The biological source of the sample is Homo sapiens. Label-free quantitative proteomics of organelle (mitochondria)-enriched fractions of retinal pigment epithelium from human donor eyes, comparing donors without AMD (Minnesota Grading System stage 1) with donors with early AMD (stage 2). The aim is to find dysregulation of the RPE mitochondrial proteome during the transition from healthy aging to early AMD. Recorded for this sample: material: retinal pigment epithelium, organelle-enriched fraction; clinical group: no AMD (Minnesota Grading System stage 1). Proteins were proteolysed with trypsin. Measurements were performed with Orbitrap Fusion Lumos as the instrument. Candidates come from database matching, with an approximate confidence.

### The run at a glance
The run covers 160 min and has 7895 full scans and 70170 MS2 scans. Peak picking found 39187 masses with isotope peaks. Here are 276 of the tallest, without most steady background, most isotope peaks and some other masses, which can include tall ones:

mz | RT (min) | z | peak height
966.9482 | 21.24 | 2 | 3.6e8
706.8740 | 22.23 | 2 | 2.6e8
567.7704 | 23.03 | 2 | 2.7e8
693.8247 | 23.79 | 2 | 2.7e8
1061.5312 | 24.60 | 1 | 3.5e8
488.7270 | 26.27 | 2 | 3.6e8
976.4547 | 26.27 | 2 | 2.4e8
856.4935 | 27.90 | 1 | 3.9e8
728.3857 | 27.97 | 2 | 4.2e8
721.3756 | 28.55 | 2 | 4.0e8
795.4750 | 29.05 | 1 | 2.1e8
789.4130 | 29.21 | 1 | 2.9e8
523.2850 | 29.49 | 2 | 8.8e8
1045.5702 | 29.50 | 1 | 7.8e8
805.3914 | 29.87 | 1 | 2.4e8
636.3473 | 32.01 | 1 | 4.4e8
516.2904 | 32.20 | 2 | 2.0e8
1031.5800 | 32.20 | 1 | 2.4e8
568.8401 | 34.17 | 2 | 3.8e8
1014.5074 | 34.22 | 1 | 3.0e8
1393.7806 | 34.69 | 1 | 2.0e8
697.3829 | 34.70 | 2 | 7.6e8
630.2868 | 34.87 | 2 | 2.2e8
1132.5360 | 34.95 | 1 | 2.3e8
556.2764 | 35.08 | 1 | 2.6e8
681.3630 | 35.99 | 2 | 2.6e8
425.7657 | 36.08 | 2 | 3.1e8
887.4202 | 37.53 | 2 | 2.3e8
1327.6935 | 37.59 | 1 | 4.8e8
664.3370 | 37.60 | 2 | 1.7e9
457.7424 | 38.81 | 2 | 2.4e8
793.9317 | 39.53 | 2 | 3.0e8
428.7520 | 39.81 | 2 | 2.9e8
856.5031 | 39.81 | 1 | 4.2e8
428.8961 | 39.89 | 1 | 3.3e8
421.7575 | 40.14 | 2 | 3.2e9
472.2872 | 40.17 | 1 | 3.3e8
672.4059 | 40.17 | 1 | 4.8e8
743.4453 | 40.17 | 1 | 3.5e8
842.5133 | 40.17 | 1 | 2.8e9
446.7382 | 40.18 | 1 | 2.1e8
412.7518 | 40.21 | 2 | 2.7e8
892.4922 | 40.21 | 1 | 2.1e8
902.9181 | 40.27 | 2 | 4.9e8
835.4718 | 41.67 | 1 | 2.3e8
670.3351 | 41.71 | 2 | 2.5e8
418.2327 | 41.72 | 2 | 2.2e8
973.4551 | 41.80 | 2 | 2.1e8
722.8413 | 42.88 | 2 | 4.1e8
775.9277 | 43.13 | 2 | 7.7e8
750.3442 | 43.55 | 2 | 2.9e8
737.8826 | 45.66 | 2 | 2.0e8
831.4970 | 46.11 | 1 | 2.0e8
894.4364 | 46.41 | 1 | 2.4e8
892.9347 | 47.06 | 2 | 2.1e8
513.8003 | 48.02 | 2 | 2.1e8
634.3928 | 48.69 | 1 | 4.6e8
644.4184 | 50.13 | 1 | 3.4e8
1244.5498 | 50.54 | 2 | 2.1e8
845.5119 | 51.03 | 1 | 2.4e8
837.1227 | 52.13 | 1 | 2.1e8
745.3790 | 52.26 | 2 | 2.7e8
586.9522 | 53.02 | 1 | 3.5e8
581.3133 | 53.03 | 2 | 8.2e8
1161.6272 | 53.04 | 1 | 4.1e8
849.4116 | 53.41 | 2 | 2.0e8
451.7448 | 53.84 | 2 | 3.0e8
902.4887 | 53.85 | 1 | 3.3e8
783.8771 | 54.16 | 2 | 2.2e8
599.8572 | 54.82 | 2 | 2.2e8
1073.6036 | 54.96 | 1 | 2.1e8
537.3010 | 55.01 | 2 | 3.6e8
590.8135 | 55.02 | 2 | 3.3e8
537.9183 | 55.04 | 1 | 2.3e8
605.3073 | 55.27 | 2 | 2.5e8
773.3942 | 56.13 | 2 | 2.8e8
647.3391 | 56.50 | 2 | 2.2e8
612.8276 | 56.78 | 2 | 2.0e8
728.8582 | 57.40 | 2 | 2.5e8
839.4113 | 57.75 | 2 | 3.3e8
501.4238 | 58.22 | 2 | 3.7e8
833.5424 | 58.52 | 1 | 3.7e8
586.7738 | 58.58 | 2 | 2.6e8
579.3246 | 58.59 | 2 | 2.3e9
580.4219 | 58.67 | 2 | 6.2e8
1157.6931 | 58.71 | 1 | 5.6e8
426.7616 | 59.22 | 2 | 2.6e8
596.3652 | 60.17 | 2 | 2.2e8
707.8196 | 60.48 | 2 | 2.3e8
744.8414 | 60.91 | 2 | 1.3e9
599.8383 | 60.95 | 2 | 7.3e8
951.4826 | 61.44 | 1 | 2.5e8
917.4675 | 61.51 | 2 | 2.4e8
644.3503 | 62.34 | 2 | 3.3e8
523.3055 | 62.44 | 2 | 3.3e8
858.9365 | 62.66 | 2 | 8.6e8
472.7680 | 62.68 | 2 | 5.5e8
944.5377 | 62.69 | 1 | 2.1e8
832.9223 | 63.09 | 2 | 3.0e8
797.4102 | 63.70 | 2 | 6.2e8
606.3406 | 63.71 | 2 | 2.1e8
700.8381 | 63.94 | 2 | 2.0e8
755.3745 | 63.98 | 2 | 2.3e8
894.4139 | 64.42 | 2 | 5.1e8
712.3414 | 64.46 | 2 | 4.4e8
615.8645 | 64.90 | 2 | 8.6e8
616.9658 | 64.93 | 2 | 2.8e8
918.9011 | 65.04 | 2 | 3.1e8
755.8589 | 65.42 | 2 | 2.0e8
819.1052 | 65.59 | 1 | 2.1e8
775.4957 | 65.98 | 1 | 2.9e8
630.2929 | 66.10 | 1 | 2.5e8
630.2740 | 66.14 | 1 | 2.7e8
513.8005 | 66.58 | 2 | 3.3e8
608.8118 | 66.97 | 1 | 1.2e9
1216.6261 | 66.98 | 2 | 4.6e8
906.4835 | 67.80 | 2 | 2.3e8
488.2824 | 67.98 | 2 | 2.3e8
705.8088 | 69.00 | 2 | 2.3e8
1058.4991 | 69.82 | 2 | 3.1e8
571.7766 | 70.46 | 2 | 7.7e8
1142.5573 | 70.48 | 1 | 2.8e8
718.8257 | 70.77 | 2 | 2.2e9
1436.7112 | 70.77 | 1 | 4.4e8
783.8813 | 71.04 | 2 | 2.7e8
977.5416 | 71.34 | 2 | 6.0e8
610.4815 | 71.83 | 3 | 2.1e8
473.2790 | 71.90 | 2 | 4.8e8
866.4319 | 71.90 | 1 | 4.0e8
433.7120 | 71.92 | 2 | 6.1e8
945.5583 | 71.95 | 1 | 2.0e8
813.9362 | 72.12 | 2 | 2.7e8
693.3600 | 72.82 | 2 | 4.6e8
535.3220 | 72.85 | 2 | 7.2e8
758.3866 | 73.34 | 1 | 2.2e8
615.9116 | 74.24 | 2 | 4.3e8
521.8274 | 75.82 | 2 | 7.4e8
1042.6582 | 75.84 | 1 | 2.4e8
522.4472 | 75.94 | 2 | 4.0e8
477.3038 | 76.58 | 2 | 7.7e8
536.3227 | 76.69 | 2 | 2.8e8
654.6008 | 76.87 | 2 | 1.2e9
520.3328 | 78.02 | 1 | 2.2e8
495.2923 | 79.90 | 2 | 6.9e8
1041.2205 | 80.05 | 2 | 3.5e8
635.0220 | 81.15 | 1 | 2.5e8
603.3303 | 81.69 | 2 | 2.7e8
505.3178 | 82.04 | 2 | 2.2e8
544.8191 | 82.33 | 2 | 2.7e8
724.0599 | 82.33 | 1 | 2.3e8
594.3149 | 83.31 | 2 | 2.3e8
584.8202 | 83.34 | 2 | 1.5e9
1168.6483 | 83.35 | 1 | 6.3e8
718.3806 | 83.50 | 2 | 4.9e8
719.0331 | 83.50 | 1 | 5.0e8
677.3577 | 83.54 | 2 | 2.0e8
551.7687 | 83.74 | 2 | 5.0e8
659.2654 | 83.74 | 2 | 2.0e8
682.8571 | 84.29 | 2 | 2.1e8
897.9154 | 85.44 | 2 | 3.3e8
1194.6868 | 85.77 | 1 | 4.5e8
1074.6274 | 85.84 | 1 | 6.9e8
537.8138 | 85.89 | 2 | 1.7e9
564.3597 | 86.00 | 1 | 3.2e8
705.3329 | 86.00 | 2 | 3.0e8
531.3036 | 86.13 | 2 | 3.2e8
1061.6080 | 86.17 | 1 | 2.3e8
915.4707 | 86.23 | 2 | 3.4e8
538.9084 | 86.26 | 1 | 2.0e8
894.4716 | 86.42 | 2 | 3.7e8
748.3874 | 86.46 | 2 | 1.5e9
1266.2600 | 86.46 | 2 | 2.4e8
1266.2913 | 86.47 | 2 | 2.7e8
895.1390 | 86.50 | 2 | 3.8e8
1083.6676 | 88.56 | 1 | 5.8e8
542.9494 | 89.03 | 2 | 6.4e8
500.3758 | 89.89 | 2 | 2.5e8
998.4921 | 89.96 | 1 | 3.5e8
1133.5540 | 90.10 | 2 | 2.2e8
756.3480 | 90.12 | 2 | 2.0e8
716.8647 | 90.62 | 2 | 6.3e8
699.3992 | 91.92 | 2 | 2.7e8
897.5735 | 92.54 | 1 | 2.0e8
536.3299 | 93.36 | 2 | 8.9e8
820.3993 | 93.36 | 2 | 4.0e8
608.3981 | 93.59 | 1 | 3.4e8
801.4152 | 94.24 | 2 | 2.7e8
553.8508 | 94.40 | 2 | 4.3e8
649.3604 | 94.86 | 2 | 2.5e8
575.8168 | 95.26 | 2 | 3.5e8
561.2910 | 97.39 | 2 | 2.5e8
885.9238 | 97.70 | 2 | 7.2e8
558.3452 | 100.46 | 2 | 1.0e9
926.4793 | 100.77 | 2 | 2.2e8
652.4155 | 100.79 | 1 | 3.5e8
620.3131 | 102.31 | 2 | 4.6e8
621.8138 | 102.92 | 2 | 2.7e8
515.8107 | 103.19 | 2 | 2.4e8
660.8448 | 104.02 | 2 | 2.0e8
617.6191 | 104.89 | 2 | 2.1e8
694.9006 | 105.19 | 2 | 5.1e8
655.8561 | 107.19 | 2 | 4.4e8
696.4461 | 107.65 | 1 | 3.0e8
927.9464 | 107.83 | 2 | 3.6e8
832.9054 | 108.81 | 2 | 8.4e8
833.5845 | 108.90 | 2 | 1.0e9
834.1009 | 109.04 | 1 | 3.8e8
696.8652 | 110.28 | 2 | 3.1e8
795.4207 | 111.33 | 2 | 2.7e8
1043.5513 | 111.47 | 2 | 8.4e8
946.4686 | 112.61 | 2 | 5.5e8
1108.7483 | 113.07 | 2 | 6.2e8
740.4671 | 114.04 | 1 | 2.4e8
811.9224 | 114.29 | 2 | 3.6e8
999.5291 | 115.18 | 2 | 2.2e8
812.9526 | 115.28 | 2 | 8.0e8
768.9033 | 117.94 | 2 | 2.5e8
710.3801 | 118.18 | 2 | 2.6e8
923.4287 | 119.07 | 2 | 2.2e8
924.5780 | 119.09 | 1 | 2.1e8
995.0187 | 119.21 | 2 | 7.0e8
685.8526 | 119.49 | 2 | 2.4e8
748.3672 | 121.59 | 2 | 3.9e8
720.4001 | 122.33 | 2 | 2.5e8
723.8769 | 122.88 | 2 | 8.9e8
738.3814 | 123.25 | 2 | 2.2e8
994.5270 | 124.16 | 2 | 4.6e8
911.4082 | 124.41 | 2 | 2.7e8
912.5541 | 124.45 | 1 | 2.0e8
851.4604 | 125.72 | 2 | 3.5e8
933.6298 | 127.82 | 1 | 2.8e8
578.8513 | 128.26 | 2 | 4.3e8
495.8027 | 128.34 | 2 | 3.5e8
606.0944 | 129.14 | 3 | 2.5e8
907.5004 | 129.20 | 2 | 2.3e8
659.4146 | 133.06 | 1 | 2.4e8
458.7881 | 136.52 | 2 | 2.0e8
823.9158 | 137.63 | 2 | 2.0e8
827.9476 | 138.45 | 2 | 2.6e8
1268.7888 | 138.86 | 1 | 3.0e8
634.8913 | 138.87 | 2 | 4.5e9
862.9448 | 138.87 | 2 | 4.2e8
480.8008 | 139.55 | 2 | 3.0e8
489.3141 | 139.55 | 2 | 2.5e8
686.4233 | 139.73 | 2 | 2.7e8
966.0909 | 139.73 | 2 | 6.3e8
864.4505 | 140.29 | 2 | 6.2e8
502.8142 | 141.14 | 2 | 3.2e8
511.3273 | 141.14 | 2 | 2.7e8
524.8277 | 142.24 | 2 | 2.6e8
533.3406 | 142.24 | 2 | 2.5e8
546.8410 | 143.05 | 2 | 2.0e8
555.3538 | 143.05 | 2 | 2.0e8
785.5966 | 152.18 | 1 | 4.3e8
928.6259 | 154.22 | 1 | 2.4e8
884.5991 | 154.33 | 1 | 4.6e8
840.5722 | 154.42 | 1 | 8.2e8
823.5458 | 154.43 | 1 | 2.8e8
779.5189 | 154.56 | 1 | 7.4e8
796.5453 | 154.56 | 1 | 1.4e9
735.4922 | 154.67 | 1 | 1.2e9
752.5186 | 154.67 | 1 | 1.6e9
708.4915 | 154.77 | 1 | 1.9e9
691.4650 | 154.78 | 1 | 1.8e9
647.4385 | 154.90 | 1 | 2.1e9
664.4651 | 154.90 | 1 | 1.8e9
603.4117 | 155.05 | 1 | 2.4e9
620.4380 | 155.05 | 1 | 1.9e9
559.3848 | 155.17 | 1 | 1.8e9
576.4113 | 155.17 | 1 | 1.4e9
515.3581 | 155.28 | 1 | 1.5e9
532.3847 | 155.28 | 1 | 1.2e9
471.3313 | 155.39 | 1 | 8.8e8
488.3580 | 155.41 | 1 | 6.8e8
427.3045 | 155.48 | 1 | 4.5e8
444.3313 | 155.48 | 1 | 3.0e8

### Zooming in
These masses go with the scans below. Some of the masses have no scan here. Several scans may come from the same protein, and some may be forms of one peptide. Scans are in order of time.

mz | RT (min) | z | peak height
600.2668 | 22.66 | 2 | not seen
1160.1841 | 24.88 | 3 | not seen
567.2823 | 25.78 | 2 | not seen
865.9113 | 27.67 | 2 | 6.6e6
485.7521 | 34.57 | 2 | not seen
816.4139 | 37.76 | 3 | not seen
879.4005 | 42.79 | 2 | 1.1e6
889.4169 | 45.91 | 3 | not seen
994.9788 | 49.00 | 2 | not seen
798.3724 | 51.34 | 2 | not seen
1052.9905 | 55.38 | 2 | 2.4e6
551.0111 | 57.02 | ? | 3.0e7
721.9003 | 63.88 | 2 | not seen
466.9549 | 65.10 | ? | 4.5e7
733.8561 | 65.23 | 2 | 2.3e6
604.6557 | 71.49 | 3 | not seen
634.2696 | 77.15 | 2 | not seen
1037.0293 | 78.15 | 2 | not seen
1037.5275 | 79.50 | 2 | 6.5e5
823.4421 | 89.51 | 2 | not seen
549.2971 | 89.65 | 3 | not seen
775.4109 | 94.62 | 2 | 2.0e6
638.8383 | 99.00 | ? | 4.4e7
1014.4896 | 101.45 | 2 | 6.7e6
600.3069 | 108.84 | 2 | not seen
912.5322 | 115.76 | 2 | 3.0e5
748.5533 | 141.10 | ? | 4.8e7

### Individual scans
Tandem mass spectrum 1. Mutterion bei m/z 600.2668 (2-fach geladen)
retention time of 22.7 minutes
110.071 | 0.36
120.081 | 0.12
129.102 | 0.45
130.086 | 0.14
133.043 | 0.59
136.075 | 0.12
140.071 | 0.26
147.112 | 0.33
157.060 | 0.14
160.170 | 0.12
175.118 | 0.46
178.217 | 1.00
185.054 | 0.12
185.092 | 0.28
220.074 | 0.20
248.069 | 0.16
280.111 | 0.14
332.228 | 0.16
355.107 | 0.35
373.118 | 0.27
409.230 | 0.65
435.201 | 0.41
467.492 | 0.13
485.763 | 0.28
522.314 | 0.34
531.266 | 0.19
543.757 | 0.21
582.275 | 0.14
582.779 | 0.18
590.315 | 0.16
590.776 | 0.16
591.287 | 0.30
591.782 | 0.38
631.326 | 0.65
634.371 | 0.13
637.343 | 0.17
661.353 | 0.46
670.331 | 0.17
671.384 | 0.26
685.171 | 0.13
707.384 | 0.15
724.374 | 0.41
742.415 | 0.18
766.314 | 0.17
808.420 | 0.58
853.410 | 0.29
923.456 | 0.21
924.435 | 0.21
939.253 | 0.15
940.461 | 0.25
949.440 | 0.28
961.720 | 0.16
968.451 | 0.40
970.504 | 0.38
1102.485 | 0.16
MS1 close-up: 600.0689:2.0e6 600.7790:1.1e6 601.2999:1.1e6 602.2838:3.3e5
Suggested sequence: GSDSESDLPHR
Certainty: 0.99
Source protein: LIM and calponin homology domains-containing protein 1 (LIMCH1, Q9UPQ0)
Peak identities: 110.071 -> immonium H | 175.118 -> y1 | 409.230 -> y3 | 522.314 -> y4 | 637.343 -> y5 | 724.374 -> y6 | 853.410 -> y7 | 940.461 -> y8

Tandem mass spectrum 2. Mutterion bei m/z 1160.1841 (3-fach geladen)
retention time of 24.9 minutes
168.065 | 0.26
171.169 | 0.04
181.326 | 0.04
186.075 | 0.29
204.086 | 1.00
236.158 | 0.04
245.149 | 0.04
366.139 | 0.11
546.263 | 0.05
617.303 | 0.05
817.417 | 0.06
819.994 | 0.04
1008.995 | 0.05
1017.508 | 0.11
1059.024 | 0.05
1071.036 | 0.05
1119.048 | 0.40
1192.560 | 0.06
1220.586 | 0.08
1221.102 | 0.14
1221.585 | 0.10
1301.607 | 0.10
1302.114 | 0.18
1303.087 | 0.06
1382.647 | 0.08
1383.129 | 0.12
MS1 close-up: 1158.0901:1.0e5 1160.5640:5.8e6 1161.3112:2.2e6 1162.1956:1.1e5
Suggested sequence: none found

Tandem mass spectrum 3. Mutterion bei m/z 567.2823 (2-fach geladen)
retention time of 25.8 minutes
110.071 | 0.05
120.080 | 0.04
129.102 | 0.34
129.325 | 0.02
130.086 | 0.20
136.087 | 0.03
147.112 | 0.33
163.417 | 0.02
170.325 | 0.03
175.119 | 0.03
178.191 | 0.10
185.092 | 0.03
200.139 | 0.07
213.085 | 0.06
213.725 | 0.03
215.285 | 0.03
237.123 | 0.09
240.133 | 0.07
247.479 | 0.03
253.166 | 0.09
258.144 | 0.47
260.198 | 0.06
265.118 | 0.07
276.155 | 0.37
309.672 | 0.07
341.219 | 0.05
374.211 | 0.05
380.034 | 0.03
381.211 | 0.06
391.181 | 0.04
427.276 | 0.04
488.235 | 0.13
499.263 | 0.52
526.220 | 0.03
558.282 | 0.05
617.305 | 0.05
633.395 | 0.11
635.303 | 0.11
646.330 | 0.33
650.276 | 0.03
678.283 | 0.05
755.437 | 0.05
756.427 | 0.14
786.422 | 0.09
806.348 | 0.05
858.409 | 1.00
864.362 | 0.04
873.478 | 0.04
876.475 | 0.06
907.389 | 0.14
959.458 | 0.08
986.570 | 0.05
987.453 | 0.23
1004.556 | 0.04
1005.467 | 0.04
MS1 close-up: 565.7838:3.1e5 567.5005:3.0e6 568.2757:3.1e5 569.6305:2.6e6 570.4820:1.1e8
Suggested sequence: LRNDFPDEK
Certainty: 0.99
Source protein: Glycerophosphodiester phosphodiesterase 1 (GDE1, Q9NZC3)
Peak identities: 120.080 -> immonium F | 129.102 -> y1-H2O | 130.086 -> y1-NH3 | 147.112 -> y1 | 185.092 -> internal PD-CO | 213.085 -> internal PD | 253.166 -> b2-NH3 | 258.144 -> y2-H2O | 276.155 -> y2 | 391.181 -> y3 | 488.235 -> y4 | 499.263 -> b4 | 558.282 -> p-H2O++ | 635.303 -> y5 | 646.330 -> b5 | 858.409 -> b7 | 959.458 -> a8 | 987.453 -> b8

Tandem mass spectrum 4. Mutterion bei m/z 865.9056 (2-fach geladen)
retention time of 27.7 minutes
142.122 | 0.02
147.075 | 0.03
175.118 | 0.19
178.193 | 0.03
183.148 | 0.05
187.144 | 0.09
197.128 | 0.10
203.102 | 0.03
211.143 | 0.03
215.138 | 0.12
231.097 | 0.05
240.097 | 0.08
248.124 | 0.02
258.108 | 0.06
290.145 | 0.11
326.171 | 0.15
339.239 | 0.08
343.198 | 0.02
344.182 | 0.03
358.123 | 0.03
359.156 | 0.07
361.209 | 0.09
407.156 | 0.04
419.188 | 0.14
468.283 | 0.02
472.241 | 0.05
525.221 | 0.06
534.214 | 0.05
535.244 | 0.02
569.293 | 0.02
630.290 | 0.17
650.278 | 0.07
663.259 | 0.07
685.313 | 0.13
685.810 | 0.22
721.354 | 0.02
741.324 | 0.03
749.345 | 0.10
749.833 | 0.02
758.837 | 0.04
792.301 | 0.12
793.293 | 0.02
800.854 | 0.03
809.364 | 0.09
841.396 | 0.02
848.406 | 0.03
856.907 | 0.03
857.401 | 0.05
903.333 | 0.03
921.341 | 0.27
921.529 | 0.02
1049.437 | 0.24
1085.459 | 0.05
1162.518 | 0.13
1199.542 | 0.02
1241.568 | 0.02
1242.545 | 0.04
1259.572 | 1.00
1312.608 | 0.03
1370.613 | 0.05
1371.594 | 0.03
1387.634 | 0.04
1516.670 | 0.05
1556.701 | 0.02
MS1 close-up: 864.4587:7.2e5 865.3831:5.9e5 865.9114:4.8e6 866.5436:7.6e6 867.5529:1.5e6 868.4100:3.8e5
Suggested sequence: ITEQPLKEEEDEDR
Certainty: 0.99
Source protein: Ermin (ERMN, Q8TAM6)
Peak identities: 175.118 -> y1 | 183.148 -> internal PL-CO | 187.144 -> a2 | 197.128 -> b2-H2O | 203.102 -> internal TE-CO | 211.143 -> internal PL | 215.138 -> b2 | 231.097 -> internal TE | 240.097 -> internal EQ-H2O | 258.108 -> internal EQ | 290.145 -> y2 | 326.171 -> b3-H2O | 339.239 -> internal PLK | 344.182 -> b3 | 359.156 -> internal TEQ | 419.188 -> y3 | 468.283 -> internal PLKE | 472.241 -> b4 | 525.221 -> y8++ | 534.214 -> y4 | 569.293 -> b5 | 630.290 -> y10++ | 663.259 -> y5 | 685.313 -> y11-H2O++ | 685.810 -> y11-NH3++ | 749.833 -> y12-H2O++ | 758.837 -> y12++ | 792.301 -> y6 | 800.854 -> y13-NH3++ | 809.364 -> y13++ | 856.907 -> p-H2O++ | 857.401 -> p-NH3++ | 903.333 -> y7-H2O | 921.341 -> y7 | 1049.437 -> y8 | 1162.518 -> y9 | 1241.568 -> y10-H2O | 1242.545 -> y10-NH3 | 1259.572 -> y10 | 1370.613 -> y11-NH3 | 1387.634 -> y11 | 1516.670 -> y12 | 1556.701 -> b13

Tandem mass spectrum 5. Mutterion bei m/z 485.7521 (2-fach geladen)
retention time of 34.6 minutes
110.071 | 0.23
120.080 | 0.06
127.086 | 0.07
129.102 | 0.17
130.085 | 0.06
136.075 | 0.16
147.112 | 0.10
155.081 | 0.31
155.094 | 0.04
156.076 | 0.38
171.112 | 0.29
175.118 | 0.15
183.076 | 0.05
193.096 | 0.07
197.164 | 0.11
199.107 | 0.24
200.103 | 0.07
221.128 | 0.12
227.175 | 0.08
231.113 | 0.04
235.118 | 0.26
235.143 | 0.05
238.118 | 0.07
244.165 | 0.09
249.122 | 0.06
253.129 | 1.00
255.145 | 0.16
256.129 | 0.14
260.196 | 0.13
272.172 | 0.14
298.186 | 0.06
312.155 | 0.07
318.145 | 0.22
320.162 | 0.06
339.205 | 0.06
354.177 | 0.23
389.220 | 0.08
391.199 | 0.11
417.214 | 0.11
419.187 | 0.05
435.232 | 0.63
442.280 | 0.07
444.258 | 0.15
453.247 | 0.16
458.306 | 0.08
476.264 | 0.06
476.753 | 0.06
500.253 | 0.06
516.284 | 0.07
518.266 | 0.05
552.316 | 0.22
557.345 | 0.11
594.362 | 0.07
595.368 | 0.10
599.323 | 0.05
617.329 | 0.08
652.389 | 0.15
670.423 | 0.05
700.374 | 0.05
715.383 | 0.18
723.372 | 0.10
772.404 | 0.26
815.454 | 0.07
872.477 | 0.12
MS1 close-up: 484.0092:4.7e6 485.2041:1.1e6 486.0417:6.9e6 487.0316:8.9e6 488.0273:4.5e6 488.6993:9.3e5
Suggested sequence: TPGYVVTPH
Certainty: 0.99
Source protein: Glutamine--tRNA ligase (QARS1, P47897)
Peak identities: 110.071 -> immonium H | 127.086 -> internal PG-CO | 136.075 -> immonium Y | 155.081 -> internal PG | 156.076 -> y1 | 171.112 -> a2 | 199.107 -> b2 | 235.118 -> y2-H2O | 238.118 -> b3-H2O | 253.129 -> y2 | 256.129 -> b3 | 318.145 -> internal PGY | 320.162 -> internal GYV | 354.177 -> y3 | 391.199 -> a4 | 417.214 -> internal PGYV | 419.187 -> b4 | 435.232 -> y8++ | 453.247 -> y4 | 476.753 -> p-H2O++ | 500.253 -> b5-H2O | 516.284 -> internal PGYVV | 518.266 -> b5 | 552.316 -> y5 | 599.323 -> b6-H2O | 617.329 -> b6 | 700.374 -> b7-H2O | 715.383 -> y6 | 772.404 -> y7

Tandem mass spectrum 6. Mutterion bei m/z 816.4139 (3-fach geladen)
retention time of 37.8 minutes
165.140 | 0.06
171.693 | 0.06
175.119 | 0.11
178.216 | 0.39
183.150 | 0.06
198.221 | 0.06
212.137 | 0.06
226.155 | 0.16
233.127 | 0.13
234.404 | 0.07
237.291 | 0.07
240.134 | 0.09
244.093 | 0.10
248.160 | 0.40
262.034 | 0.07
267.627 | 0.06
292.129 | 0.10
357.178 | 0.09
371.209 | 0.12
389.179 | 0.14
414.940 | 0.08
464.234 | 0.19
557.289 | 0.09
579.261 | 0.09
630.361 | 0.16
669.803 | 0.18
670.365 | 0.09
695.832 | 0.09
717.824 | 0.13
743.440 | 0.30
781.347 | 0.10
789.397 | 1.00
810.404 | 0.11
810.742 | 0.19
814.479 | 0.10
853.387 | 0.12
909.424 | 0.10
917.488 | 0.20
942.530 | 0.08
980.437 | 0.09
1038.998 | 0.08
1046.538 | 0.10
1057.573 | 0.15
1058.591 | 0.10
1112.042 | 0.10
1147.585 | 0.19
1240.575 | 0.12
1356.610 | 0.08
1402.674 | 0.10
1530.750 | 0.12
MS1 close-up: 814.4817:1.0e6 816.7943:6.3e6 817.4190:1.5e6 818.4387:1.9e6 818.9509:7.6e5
Suggested sequence: KPYQLIAQDNETEKPIDSETK
Certainty: 0.99
Source protein: Excitatory amino acid transporter 1 (SLC1A3, P43003)
Peak identities: 226.155 -> b2 | 244.093 -> internal QD | 248.160 -> y2 | 292.129 -> internal YQ | 371.209 -> b3-H2O | 389.179 -> internal PYQ | 464.234 -> y4 | 579.261 -> y5 | 630.361 -> b5 | 695.832 -> y12++ | 743.440 -> b6 | 789.397 -> y7 | 810.404 -> p-H2O+++ | 810.742 -> p-NH3+++ | 814.479 -> b7 | 909.424 -> y16++ | 917.488 -> y8 | 942.530 -> b8 | 1046.538 -> y9 | 1057.573 -> b9 | 1147.585 -> y10 | 1530.750 -> b13

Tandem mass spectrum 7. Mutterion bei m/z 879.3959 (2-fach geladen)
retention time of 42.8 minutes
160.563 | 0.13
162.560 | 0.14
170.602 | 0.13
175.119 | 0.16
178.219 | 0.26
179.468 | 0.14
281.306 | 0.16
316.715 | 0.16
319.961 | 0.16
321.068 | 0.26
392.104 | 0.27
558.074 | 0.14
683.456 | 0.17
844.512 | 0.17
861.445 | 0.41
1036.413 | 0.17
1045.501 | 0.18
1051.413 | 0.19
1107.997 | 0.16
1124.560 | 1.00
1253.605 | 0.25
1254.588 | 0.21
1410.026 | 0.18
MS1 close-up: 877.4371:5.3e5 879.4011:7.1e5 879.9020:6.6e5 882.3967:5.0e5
Suggested sequence: C[+57.0215]C[+57.0215]ALEPSLHGAC[+57.0215]NIR
Certainty: 0.90
Source protein: D-aspartate oxidase (DDO, Q99489)
Peak identities: 175.119 -> y1 | 321.068 -> b2 | 392.104 -> b3 | 1124.560 -> y10 | 1253.605 -> y11

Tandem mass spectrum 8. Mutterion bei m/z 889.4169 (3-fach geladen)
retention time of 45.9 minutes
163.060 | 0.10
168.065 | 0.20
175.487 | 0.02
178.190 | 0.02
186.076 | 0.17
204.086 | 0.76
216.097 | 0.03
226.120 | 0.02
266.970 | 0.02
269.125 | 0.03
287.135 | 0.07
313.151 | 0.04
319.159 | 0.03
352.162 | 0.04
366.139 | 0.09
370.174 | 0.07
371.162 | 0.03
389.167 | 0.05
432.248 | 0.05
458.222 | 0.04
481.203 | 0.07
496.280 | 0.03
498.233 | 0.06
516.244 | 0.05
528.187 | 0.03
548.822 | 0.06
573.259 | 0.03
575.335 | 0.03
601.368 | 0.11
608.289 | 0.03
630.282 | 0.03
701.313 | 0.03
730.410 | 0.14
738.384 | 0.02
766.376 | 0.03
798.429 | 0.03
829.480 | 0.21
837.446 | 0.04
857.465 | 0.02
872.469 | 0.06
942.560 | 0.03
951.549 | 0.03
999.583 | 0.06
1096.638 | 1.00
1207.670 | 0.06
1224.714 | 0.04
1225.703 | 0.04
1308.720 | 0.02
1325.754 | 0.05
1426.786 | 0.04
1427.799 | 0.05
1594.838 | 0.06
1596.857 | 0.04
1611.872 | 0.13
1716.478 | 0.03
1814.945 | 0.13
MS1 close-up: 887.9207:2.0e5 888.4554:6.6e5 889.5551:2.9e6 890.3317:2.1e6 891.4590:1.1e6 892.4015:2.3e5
Suggested sequence: AN[+1054.3700]TTQPGIVEGGQVLK
Certainty: 0.90
Source protein: Integrin alpha-V (ITGAV, P06756)
Peak identities: 168.065 -> HexNAc-2H2O | 186.076 -> HexNAc-H2O | 204.086 -> HexNAc | 216.097 -> internal NT | 226.120 -> internal QP | 269.125 -> b3-H2O | 287.135 -> b3 | 366.139 -> HexHexNAc | 370.174 -> b4-H2O | 496.280 -> internal PGIVE | 498.233 -> b5-H2O | 516.244 -> b5 | 548.822 -> y11++ | 601.368 -> y6 | 730.410 -> y7 | 766.376 -> b8-NH3 | 829.480 -> y8 | 942.560 -> y9 | 999.583 -> y10 | 1096.638 -> y11 | 1207.670 -> y12-NH3 | 1308.720 -> y13-NH3 | 1325.754 -> y13 | 1426.786 -> y14 | 1427.799 -> y14 iso1 | 1611.872 -> Y0 | 1814.945 -> Y1

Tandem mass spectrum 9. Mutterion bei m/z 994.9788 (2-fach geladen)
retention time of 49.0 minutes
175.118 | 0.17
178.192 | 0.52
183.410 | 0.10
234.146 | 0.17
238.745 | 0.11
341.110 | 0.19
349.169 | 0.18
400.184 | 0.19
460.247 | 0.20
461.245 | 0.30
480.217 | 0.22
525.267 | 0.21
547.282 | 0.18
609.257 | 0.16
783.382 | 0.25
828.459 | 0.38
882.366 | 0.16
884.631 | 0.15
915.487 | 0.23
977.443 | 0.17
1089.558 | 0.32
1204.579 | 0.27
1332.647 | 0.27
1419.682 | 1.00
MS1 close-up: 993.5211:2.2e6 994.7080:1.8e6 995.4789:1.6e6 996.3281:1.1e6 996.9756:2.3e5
Suggested sequence: LGNDAVSQDSSSPALSGVER
Certainty: 0.99
Source protein: F-actin-uncapping protein LRRC16A (CARMIL1, Q5VZK9)
Peak identities: 175.118 -> y1 | 400.184 -> b4 | 460.247 -> y4 | 547.282 -> y5 | 828.459 -> y8 | 915.487 -> y9 | 1089.558 -> y11 | 1204.579 -> y12 | 1332.647 -> y13 | 1419.682 -> y14

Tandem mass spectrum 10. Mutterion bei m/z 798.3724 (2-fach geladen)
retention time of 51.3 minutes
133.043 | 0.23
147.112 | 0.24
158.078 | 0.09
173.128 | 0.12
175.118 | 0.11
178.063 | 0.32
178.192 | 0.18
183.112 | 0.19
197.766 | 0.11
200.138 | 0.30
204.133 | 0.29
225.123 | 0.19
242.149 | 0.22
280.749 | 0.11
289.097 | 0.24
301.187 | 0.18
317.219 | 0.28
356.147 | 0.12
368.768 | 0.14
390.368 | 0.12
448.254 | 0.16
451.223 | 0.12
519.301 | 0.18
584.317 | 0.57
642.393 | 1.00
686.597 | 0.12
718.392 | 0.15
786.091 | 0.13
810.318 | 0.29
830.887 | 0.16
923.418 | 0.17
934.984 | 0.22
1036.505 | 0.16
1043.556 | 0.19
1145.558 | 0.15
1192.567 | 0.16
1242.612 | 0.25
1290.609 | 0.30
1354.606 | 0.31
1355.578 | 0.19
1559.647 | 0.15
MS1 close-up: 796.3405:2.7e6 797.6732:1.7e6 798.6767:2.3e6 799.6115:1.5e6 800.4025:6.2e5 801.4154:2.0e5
Suggested sequence: LQGNM[+15.9949]LLNSSMEDK
Certainty: 0.90
Source protein: Ermin (ERMN, Q8TAM6)
Peak identities: 147.112 -> y1 | 225.123 -> b2-NH3 | 242.149 -> b2 | 810.318 -> y7 | 923.418 -> y8 | 1036.505 -> y9 | 1290.609 -> y12-CH4SO | 1354.606 -> y12

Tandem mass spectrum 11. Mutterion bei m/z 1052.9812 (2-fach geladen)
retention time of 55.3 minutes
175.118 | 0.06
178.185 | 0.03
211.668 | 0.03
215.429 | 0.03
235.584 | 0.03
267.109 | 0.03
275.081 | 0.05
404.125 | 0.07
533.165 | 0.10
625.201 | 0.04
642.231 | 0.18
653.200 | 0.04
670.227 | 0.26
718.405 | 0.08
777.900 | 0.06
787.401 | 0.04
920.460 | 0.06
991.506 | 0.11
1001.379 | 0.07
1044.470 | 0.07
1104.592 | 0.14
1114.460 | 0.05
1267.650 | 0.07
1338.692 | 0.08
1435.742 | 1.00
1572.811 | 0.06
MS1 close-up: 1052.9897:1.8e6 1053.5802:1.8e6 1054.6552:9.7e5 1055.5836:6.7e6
Suggested sequence: C[+57.0215]NEEHPAYLASDEITTVR
Certainty: 0.99
Source protein: Dynamin-like GTPase OPA1, mitochondrial (OPA1, O60313)
Peak identities: 175.118 -> y1 | 267.109 -> internal EH | 275.081 -> b2 | 404.125 -> b3 | 533.165 -> b4 | 642.231 -> a5 | 653.200 -> b5-NH3 | 670.227 -> b5 | 718.405 -> y6 | 777.900 -> y14-H2O++ | 920.460 -> y8 | 991.506 -> y9 | 1001.379 -> b8 | 1044.470 -> p-NH3++ | 1104.592 -> y10 | 1114.460 -> b9 | 1267.650 -> y11 | 1338.692 -> y12 | 1435.742 -> y13 | 1572.811 -> y14

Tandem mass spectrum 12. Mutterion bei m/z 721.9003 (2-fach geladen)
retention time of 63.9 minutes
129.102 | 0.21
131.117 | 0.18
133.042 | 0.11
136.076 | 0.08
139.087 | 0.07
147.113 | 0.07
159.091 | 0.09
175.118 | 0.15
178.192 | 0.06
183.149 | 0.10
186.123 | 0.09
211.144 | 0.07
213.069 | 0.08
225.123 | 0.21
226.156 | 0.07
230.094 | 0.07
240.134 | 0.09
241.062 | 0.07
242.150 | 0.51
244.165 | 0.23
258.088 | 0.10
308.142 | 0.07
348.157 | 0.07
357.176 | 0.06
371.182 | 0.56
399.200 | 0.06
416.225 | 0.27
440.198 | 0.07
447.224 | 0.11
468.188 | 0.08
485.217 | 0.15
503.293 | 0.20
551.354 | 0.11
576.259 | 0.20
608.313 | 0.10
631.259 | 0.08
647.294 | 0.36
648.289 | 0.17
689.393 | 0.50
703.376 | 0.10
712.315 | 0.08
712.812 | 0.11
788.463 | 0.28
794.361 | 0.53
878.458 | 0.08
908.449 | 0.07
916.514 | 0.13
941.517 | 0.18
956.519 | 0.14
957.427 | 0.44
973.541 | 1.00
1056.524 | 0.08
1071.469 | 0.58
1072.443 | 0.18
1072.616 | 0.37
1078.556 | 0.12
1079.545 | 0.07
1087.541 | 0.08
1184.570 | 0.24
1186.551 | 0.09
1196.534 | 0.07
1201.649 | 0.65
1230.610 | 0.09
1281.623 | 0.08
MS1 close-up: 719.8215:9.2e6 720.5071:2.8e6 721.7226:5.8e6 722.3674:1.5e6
Suggested sequence: LQEVGQVSVSLQR
Certainty: 0.99
Source protein: Integrin alpha-V (ITGAV, P06756)
Peak identities: 175.118 -> y1 | 225.123 -> b2-NH3 | 242.150 -> b2 | 357.176 -> internal QEV | 503.293 -> y4 | 689.393 -> y6 | 788.463 -> y7 | 916.514 -> y8 | 956.519 -> y9-NH3 | 973.541 -> y9 | 1072.616 -> y10 | 1201.649 -> y11
Likely co-fragmented peptide: C[+57.0215]PLNYFAC[+57.0215]PSGR, charge 2, m/z 721.32; its peaks: 416.225 -> y4 | 485.217 -> b4 | 576.259 -> y5 | 647.294 -> y6 | 794.361 -> y7 | 957.427 -> y8 | 1071.469 -> y9

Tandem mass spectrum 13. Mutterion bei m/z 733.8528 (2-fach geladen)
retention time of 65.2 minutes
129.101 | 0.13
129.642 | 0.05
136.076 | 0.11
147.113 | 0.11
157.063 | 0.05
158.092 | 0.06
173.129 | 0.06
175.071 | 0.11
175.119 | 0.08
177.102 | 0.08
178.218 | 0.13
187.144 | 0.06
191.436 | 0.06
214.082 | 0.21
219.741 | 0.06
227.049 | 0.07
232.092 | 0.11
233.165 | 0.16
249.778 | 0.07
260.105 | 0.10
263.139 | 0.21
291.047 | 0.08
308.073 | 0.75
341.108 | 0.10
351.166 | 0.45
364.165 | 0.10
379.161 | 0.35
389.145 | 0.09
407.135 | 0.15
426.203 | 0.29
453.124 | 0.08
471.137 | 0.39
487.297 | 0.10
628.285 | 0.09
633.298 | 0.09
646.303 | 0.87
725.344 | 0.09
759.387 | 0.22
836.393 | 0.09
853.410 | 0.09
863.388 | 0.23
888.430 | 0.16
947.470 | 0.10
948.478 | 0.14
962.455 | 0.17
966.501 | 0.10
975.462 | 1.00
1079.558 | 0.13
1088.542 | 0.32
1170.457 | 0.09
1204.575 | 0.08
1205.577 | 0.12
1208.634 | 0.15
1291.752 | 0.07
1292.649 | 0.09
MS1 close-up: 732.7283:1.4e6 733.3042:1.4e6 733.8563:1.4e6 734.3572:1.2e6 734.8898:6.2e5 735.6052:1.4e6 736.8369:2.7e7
Suggested sequence: SSGFISELPSEEGK
Certainty: 0.99
Source protein: F-actin-uncapping protein LRRC16A (CARMIL1, Q5VZK9)
Peak identities: 129.101 -> y1-H2O | 147.113 -> y1 | 157.063 -> b2-H2O | 175.071 -> b2 | 214.082 -> b3-H2O | 232.092 -> b3 | 351.166 -> a4 | 379.161 -> b4 | 646.303 -> y6 | 725.344 -> p-NH3++ | 759.387 -> y7 | 888.430 -> y8 | 975.462 -> y9 | 1088.542 -> y10

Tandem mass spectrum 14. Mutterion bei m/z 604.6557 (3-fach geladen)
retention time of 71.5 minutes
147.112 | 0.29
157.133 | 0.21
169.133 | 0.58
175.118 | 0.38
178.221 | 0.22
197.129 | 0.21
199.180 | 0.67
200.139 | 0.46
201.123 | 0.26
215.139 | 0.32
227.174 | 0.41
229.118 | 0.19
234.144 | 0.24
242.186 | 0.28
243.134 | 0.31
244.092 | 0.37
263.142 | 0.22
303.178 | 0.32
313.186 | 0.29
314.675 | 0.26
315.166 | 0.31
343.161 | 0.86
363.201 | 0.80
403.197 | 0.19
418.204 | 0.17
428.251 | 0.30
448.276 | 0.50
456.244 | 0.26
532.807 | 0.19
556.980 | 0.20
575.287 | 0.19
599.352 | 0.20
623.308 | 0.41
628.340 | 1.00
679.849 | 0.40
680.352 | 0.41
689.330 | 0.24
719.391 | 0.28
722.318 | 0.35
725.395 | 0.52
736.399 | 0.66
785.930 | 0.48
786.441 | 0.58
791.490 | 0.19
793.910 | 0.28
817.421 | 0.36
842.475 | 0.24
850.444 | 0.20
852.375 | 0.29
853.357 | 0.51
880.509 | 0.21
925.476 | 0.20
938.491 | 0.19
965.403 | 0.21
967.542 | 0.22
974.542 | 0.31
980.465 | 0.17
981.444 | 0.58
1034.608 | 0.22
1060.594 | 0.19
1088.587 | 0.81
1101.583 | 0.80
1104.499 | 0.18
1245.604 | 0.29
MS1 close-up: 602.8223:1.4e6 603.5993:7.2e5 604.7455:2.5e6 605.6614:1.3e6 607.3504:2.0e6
Suggested sequence: SGPVILADEIKNPAMEK
Certainty: 0.90
Source protein: Arfaptin-1 (ARFIP1, P53367)
Peak identities: 147.112 -> y1 | 575.287 -> y5 | 623.308 -> y11++ | 679.849 -> y12++ | 680.352 -> y12++ iso1 | 689.330 -> y6 | 736.399 -> y13++ | 785.930 -> y14++ | 817.421 -> y7 | 1245.604 -> y11

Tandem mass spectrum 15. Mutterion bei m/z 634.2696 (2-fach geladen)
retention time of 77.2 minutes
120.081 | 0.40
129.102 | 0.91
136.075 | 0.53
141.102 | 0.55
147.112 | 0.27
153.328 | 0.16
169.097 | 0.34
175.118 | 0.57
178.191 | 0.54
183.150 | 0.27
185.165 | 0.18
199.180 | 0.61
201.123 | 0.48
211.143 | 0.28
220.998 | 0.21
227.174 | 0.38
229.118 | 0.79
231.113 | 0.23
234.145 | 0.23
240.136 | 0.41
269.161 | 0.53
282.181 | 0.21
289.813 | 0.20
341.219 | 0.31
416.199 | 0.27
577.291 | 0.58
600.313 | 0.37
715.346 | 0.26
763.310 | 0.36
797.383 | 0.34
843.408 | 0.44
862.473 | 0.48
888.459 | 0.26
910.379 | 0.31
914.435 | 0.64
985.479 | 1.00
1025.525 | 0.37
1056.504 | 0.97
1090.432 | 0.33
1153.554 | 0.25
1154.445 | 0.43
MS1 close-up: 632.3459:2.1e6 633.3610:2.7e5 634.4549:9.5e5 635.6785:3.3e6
Suggested sequence: IDEFESMM[+15.9949]HL
Certainty: 0.90
Alternatives: IDEFESM[+15.9949]MHL (0.10)
Same sequence; the site is what is uncertain.
Source protein: Ermin (ERMN, Q8TAM6)
Peak identities under the best match: 120.081 -> immonium F | 201.123 -> a2 | 229.118 -> b2 | 269.161 -> y2 | 416.199 -> y3 | 763.310 -> y6 | 910.379 -> y7 | 1154.445 -> y9

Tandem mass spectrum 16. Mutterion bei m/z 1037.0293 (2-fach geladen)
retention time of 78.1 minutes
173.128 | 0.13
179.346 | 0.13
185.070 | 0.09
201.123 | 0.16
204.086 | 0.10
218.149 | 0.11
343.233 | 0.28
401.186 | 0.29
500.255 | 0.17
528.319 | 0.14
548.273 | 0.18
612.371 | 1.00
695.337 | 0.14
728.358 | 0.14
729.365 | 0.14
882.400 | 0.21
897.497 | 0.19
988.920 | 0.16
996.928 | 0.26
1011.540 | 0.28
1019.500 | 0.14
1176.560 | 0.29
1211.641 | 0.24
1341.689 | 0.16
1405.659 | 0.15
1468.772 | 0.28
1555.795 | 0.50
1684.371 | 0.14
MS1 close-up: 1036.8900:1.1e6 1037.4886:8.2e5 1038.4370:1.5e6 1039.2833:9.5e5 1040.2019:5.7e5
Suggested sequence: SLMSVSGAETVNGEVPATPVK
Certainty: 0.90
Source protein: RELT-like protein 1 (RELL1, Q8IUW5)
Peak identities: 173.128 -> a2 | 201.123 -> b2 | 343.233 -> y3 | 401.186 -> b4-H2O | 500.255 -> b5-H2O | 612.371 -> y6 | 897.497 -> y9 | 1011.540 -> y10 | 1176.560 -> b12 | 1211.641 -> y12 | 1468.772 -> y15 | 1555.795 -> y16

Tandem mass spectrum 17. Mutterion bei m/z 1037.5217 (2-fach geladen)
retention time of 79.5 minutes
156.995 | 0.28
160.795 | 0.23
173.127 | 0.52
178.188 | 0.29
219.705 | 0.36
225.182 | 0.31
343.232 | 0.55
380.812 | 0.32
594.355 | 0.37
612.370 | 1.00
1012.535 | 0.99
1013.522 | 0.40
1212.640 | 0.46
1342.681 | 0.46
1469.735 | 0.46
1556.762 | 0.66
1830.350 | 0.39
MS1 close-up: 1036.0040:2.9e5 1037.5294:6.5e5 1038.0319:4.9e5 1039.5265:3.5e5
Compared with scan 16, the neutral mass is about 0.98 Da heavier. Shared peaks include scan 16's y3 and y6. Moved by the same mass: that scan's y10 to 1012.535, y12 to 1212.640, y15 to 1469.735, y16 to 1556.762.
Suggested sequence: SLMSVSGAETVN[+0.9840]GEVPATPVK
Certainty: 0.80
Source protein: RELT-like protein 1 (RELL1, Q8IUW5), if the peptide is right
Peak identities: 173.127 -> a2 | 343.232 -> y3 | 594.355 -> y6-H2O | 612.370 -> y6 | 1012.535 -> y10 | 1212.640 -> y12 | 1469.735 -> y15 | 1556.762 -> y16

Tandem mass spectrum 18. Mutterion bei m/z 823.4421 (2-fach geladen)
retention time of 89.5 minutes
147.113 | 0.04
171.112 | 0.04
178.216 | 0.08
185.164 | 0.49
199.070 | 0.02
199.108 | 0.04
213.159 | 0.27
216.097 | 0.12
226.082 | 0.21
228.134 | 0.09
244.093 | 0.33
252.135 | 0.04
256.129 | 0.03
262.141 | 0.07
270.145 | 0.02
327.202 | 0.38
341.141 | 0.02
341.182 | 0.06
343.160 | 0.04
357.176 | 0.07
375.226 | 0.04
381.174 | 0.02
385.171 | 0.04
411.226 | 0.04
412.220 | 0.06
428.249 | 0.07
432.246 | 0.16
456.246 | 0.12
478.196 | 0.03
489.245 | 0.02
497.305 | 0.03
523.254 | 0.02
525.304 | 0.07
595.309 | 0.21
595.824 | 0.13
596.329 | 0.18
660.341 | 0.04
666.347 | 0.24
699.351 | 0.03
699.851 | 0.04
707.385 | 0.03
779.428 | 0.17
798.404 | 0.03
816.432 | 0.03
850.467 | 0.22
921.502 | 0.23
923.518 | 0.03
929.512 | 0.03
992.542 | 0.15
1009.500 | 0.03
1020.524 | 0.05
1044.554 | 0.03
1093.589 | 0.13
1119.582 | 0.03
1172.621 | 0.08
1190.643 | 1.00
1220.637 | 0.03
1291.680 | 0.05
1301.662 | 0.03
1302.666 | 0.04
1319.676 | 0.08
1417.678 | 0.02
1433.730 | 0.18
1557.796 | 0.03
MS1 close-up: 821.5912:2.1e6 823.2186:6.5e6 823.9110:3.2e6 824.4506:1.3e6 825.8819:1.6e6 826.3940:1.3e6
Suggested sequence: VINEPTAAALAYGLDK
Certainty: 0.99
Source protein: Stress-70 protein, mitochondrial (HSPA9, P38646)
Peak identities: 147.113 -> y1 | 171.112 -> internal GL | 185.164 -> a2 | 199.108 -> internal PT | 213.159 -> b2 | 216.097 -> internal NE-CO | 226.082 -> internal NE-H2O | 228.134 -> internal IN | 244.093 -> internal NE | 252.135 -> internal PTA-H2O | 262.141 -> y2 | 270.145 -> internal PTA | 327.202 -> b3 | 341.182 -> internal PTAA | 357.176 -> internal INE | 375.226 -> y3 | 412.220 -> internal PTAAA | 428.249 -> a4 | 432.246 -> y4 | 456.246 -> b4 | 525.304 -> internal PTAAAL | 595.309 -> y5 | 595.824 -> y12++ | 596.329 -> y12++ iso1 | 660.341 -> y13++ | 666.347 -> y6 | 779.428 -> y7 | 850.467 -> y8 | 921.502 -> y9 | 992.542 -> y10 | 1093.589 -> y11 | 1172.621 -> y12-H2O | 1190.643 -> y12 | 1301.662 -> y13-H2O | 1302.666 -> y13-NH3 | 1319.676 -> y13 | 1433.730 -> y14

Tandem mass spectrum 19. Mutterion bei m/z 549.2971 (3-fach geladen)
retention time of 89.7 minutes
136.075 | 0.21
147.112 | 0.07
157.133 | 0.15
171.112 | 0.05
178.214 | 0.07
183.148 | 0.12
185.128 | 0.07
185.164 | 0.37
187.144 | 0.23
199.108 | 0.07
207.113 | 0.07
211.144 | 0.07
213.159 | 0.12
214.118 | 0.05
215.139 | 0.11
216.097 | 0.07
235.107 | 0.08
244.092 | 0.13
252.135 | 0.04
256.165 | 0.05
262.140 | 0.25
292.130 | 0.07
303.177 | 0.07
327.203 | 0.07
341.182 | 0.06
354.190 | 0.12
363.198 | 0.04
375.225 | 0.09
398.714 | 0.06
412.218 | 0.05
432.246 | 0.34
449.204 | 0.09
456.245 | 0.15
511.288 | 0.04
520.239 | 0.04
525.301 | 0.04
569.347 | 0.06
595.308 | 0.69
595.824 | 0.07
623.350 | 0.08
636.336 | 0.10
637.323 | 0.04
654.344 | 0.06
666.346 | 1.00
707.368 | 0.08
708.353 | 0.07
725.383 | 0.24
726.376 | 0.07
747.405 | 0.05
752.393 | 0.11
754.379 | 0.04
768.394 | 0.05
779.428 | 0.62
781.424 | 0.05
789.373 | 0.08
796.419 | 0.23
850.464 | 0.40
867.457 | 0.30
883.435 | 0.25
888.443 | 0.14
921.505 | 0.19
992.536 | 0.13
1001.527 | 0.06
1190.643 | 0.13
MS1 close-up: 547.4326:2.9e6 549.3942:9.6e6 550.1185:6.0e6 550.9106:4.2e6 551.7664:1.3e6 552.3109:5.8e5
Same neutral mass as scan 18, at another charge and at about the same time. The peaks in common include that scan's y5, y6, y7, y8, y9, y10, y12 and y12++.
Suggested sequence: VINEPTAAALAYGLDK
Certainty: 0.99
Source protein: Stress-70 protein, mitochondrial (HSPA9, P38646)
Peak identities: 136.075 -> immonium Y | 147.112 -> y1 | 157.133 -> internal AL-CO | 171.112 -> internal GL | 185.128 -> internal AL | 185.164 -> a2 | 199.108 -> internal PT | 207.113 -> internal AY-CO | 213.159 -> b2 | 214.118 -> internal AAA | 216.097 -> internal NE-CO | 235.107 -> internal AY | 244.092 -> internal NE | 256.165 -> internal AAL | 262.140 -> y2 | 292.130 -> internal AYG | 327.203 -> b3 | 341.182 -> internal PTAA | 375.225 -> y3 | 412.218 -> internal PTAAA | 432.246 -> y4 | 449.204 -> internal YGLD | 456.245 -> b4 | 525.301 -> internal PTAAAL | 595.308 -> y5 | 595.824 -> y12++ | 636.336 -> b6-H2O | 637.323 -> b6-NH3 | 654.344 -> b6 | 666.346 -> y6 | 707.368 -> b7-H2O | 708.353 -> b7-NH3 | 725.383 -> b7 | 779.428 -> y7 | 796.419 -> b8 | 850.464 -> y8 | 867.457 -> b9 | 921.505 -> y9 | 992.536 -> y10 | 1190.643 -> y12

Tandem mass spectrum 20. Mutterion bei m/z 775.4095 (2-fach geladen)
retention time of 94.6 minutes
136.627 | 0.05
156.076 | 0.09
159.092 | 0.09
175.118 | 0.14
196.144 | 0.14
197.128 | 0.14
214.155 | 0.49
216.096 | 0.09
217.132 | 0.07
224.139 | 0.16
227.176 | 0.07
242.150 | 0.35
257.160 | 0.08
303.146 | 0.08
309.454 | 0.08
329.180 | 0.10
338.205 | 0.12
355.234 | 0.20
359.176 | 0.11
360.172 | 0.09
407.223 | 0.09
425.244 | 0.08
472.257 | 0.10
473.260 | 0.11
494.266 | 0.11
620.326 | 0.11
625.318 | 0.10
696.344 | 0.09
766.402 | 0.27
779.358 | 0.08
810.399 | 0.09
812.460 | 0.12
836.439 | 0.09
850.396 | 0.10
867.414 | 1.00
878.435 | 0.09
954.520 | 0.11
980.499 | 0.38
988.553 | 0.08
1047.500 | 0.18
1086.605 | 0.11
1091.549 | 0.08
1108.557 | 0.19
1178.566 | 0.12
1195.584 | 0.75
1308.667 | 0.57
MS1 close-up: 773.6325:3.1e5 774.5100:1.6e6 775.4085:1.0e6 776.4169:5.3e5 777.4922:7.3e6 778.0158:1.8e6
Suggested sequence: QLISQIGNAMGYVR
Certainty: 0.99
Source protein: WASH complex subunit 4 (WASHC4, Q2M389)
Peak identities: 175.118 -> y1 | 214.155 -> a2 | 216.096 -> internal SQ | 224.139 -> b2-H2O | 227.176 -> internal LI | 242.150 -> b2 | 257.160 -> y2-NH3 | 329.180 -> internal ISQ | 338.205 -> b3-NH3 | 355.234 -> b3 | 425.244 -> b4-NH3 | 494.266 -> y4 | 625.318 -> y5 | 696.344 -> y6 | 766.402 -> p-H2O++ | 810.399 -> y7 | 850.396 -> y8-NH3 | 867.414 -> y8 | 980.499 -> y9 | 1091.549 -> y10-NH3 | 1108.557 -> y10 | 1178.566 -> y11-NH3 | 1195.584 -> y11 | 1308.667 -> y12

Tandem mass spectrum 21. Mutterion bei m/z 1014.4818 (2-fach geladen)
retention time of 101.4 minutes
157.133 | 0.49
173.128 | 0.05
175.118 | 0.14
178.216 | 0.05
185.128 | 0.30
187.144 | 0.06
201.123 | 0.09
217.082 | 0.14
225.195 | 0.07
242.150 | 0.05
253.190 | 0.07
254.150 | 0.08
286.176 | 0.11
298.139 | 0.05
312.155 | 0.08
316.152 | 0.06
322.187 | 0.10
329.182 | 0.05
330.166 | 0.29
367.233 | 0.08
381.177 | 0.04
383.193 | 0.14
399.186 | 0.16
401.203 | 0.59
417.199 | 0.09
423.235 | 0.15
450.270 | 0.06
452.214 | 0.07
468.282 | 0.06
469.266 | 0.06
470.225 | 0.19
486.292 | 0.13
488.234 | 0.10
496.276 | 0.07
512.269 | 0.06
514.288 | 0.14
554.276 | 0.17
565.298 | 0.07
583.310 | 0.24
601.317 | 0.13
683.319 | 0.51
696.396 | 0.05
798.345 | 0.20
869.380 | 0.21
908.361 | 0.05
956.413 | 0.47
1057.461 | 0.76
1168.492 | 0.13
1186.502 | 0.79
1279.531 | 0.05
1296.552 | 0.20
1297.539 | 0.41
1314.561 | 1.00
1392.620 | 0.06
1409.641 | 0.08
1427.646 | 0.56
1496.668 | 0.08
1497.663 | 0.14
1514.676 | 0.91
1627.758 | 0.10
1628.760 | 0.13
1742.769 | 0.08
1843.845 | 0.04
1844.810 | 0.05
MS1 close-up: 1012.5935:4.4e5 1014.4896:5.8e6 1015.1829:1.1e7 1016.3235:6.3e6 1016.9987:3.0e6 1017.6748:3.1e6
Suggested sequence: AITDLSLQETSADEMTFR
Certainty: 0.99
Source protein: Ermin (ERMN, Q8TAM6)
Peak identities: 157.133 -> a2 | 173.128 -> internal LS-CO | 175.118 -> y1 | 185.128 -> b2 | 201.123 -> internal LS | 217.082 -> internal TD | 242.150 -> internal LQ | 286.176 -> b3 | 298.139 -> internal DLS-H2O | 312.155 -> internal ITD-H2O | 316.152 -> internal DLS | 322.187 -> y2 | 329.182 -> internal SLQ | 330.166 -> internal ITD | 383.193 -> b4-H2O | 401.203 -> b4 | 417.199 -> internal TDLS | 423.235 -> y3 | 486.292 -> a5 | 496.276 -> b5-H2O | 514.288 -> b5 | 554.276 -> y4 | 583.310 -> b6-H2O | 601.317 -> b6 | 683.319 -> y5 | 696.396 -> b7-H2O | 798.345 -> y6 | 869.380 -> y7 | 956.413 -> y8 | 1057.461 -> y9 | 1168.492 -> y10-H2O | 1186.502 -> y10 | 1296.552 -> y11-H2O | 1297.539 -> y11-NH3 | 1314.561 -> y11 | 1409.641 -> y12-H2O | 1427.646 -> y12 | 1496.668 -> y13-H2O | 1497.663 -> y13-NH3 | 1514.676 -> y13 | 1627.758 -> y14 | 1628.760 -> y14 iso1 | 1843.845 -> y16

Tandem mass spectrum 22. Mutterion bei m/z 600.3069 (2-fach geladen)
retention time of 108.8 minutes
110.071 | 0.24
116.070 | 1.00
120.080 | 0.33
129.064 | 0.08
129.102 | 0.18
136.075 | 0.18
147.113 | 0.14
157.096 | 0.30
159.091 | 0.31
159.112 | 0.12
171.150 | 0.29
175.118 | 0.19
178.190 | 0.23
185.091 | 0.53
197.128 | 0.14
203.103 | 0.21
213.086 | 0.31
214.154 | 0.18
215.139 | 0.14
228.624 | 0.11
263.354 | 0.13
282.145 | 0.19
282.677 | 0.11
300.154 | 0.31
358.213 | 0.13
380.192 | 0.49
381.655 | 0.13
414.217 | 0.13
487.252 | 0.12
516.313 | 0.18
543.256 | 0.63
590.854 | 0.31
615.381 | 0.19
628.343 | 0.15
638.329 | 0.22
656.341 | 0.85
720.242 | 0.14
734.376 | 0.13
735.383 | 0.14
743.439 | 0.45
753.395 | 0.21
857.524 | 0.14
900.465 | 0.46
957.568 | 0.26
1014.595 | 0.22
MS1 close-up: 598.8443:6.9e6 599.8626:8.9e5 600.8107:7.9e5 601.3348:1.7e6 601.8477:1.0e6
Suggested sequence: ELHYLPFPSP
Certainty: 0.99
Source protein: Melanoregulin (MREG, Q8N565)
Peak identities: 110.071 -> immonium H | 116.070 -> y1 | 120.080 -> immonium F | 136.075 -> immonium Y | 185.091 -> y2-H2O | 203.103 -> y2 | 215.139 -> a2 | 282.145 -> y3-H2O | 300.154 -> y3 | 358.213 -> internal LPF | 380.192 -> b3 | 543.256 -> b4 | 628.343 -> a5 | 638.329 -> b5-H2O | 656.341 -> b5 | 735.383 -> b6-H2O | 753.395 -> b6 | 900.465 -> b7

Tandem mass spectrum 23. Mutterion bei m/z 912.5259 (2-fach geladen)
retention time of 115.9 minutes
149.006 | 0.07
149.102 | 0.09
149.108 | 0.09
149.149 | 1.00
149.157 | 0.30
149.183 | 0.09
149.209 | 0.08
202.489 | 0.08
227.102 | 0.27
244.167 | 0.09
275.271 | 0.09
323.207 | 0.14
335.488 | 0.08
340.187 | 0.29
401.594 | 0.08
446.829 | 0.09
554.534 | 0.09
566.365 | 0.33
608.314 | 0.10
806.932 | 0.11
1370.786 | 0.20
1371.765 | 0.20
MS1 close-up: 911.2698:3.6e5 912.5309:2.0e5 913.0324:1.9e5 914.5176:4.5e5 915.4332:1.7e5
Suggested sequence: no confident match

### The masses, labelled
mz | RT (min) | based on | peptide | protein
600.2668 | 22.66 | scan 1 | GSDSESDLPHR | LIMCH1
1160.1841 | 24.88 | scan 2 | unlabelled | -
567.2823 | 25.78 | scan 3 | LRNDFPDEK | GDE1
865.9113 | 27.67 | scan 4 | ITEQPLKEEEDEDR | ERMN
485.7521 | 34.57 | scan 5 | TPGYVVTPH | QARS1
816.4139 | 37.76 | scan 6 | KPYQLIAQDNETEKPIDSETK | SLC1A3
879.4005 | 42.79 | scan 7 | C[+57.0215]C[+57.0215]ALEPSLHGAC[+57.0215]NIR | DDO
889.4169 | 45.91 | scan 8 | AN[+1054.3700]TTQPGIVEGGQVLK | ITGAV
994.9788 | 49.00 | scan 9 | LGNDAVSQDSSSPALSGVER | CARMIL1
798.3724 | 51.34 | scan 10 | LQGNM[+15.9949]LLNSSMEDK | ERMN
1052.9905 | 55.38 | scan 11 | C[+57.0215]NEEHPAYLASDEITTVR | OPA1
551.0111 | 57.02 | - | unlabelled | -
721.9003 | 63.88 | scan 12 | LQEVGQVSVSLQR | ITGAV
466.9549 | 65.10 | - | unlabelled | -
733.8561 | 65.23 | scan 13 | SSGFISELPSEEGK | CARMIL1
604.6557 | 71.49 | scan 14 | SGPVILADEIKNPAMEK | ARFIP1
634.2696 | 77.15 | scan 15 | IDEFESMM[+15.9949]HL (site uncertain) | ERMN
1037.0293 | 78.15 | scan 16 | SLMSVSGAETVNGEVPATPVK | RELL1
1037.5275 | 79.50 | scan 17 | SLMSVSGAETVN[+0.9840]GEVPATPVK (uncertain) | RELL1, if the peptide is right
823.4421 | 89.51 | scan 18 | VINEPTAAALAYGLDK | HSPA9
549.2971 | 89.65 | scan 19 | VINEPTAAALAYGLDK | HSPA9
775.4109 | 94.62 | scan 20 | QLISQIGNAMGYVR | WASHC4
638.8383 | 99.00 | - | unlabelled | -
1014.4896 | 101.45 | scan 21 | AITDLSLQETSADEMTFR | ERMN
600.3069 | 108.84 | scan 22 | ELHYLPFPSP | MREG
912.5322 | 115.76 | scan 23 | unlabelled | -
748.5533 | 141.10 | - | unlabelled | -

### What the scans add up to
- Scans 4, 10, 15 and 21: 4 peptides of Ermin (ERMN, Q8TAM6). These scans cover residues 64-77, 93-110, 134-147 and 275-284 of its 284 residues.
- Scans 8 and 12: 2 peptides of Integrin alpha-V (ITGAV, P06756). These scans cover residues 73-88 and 339-351 of its 1048 residues.
- Scans 9 and 13: 2 peptides of F-actin-uncapping protein LRRC16A (CARMIL1, Q5VZK9). These scans cover residues 967-980 and 1186-1205 of its 1371 residues.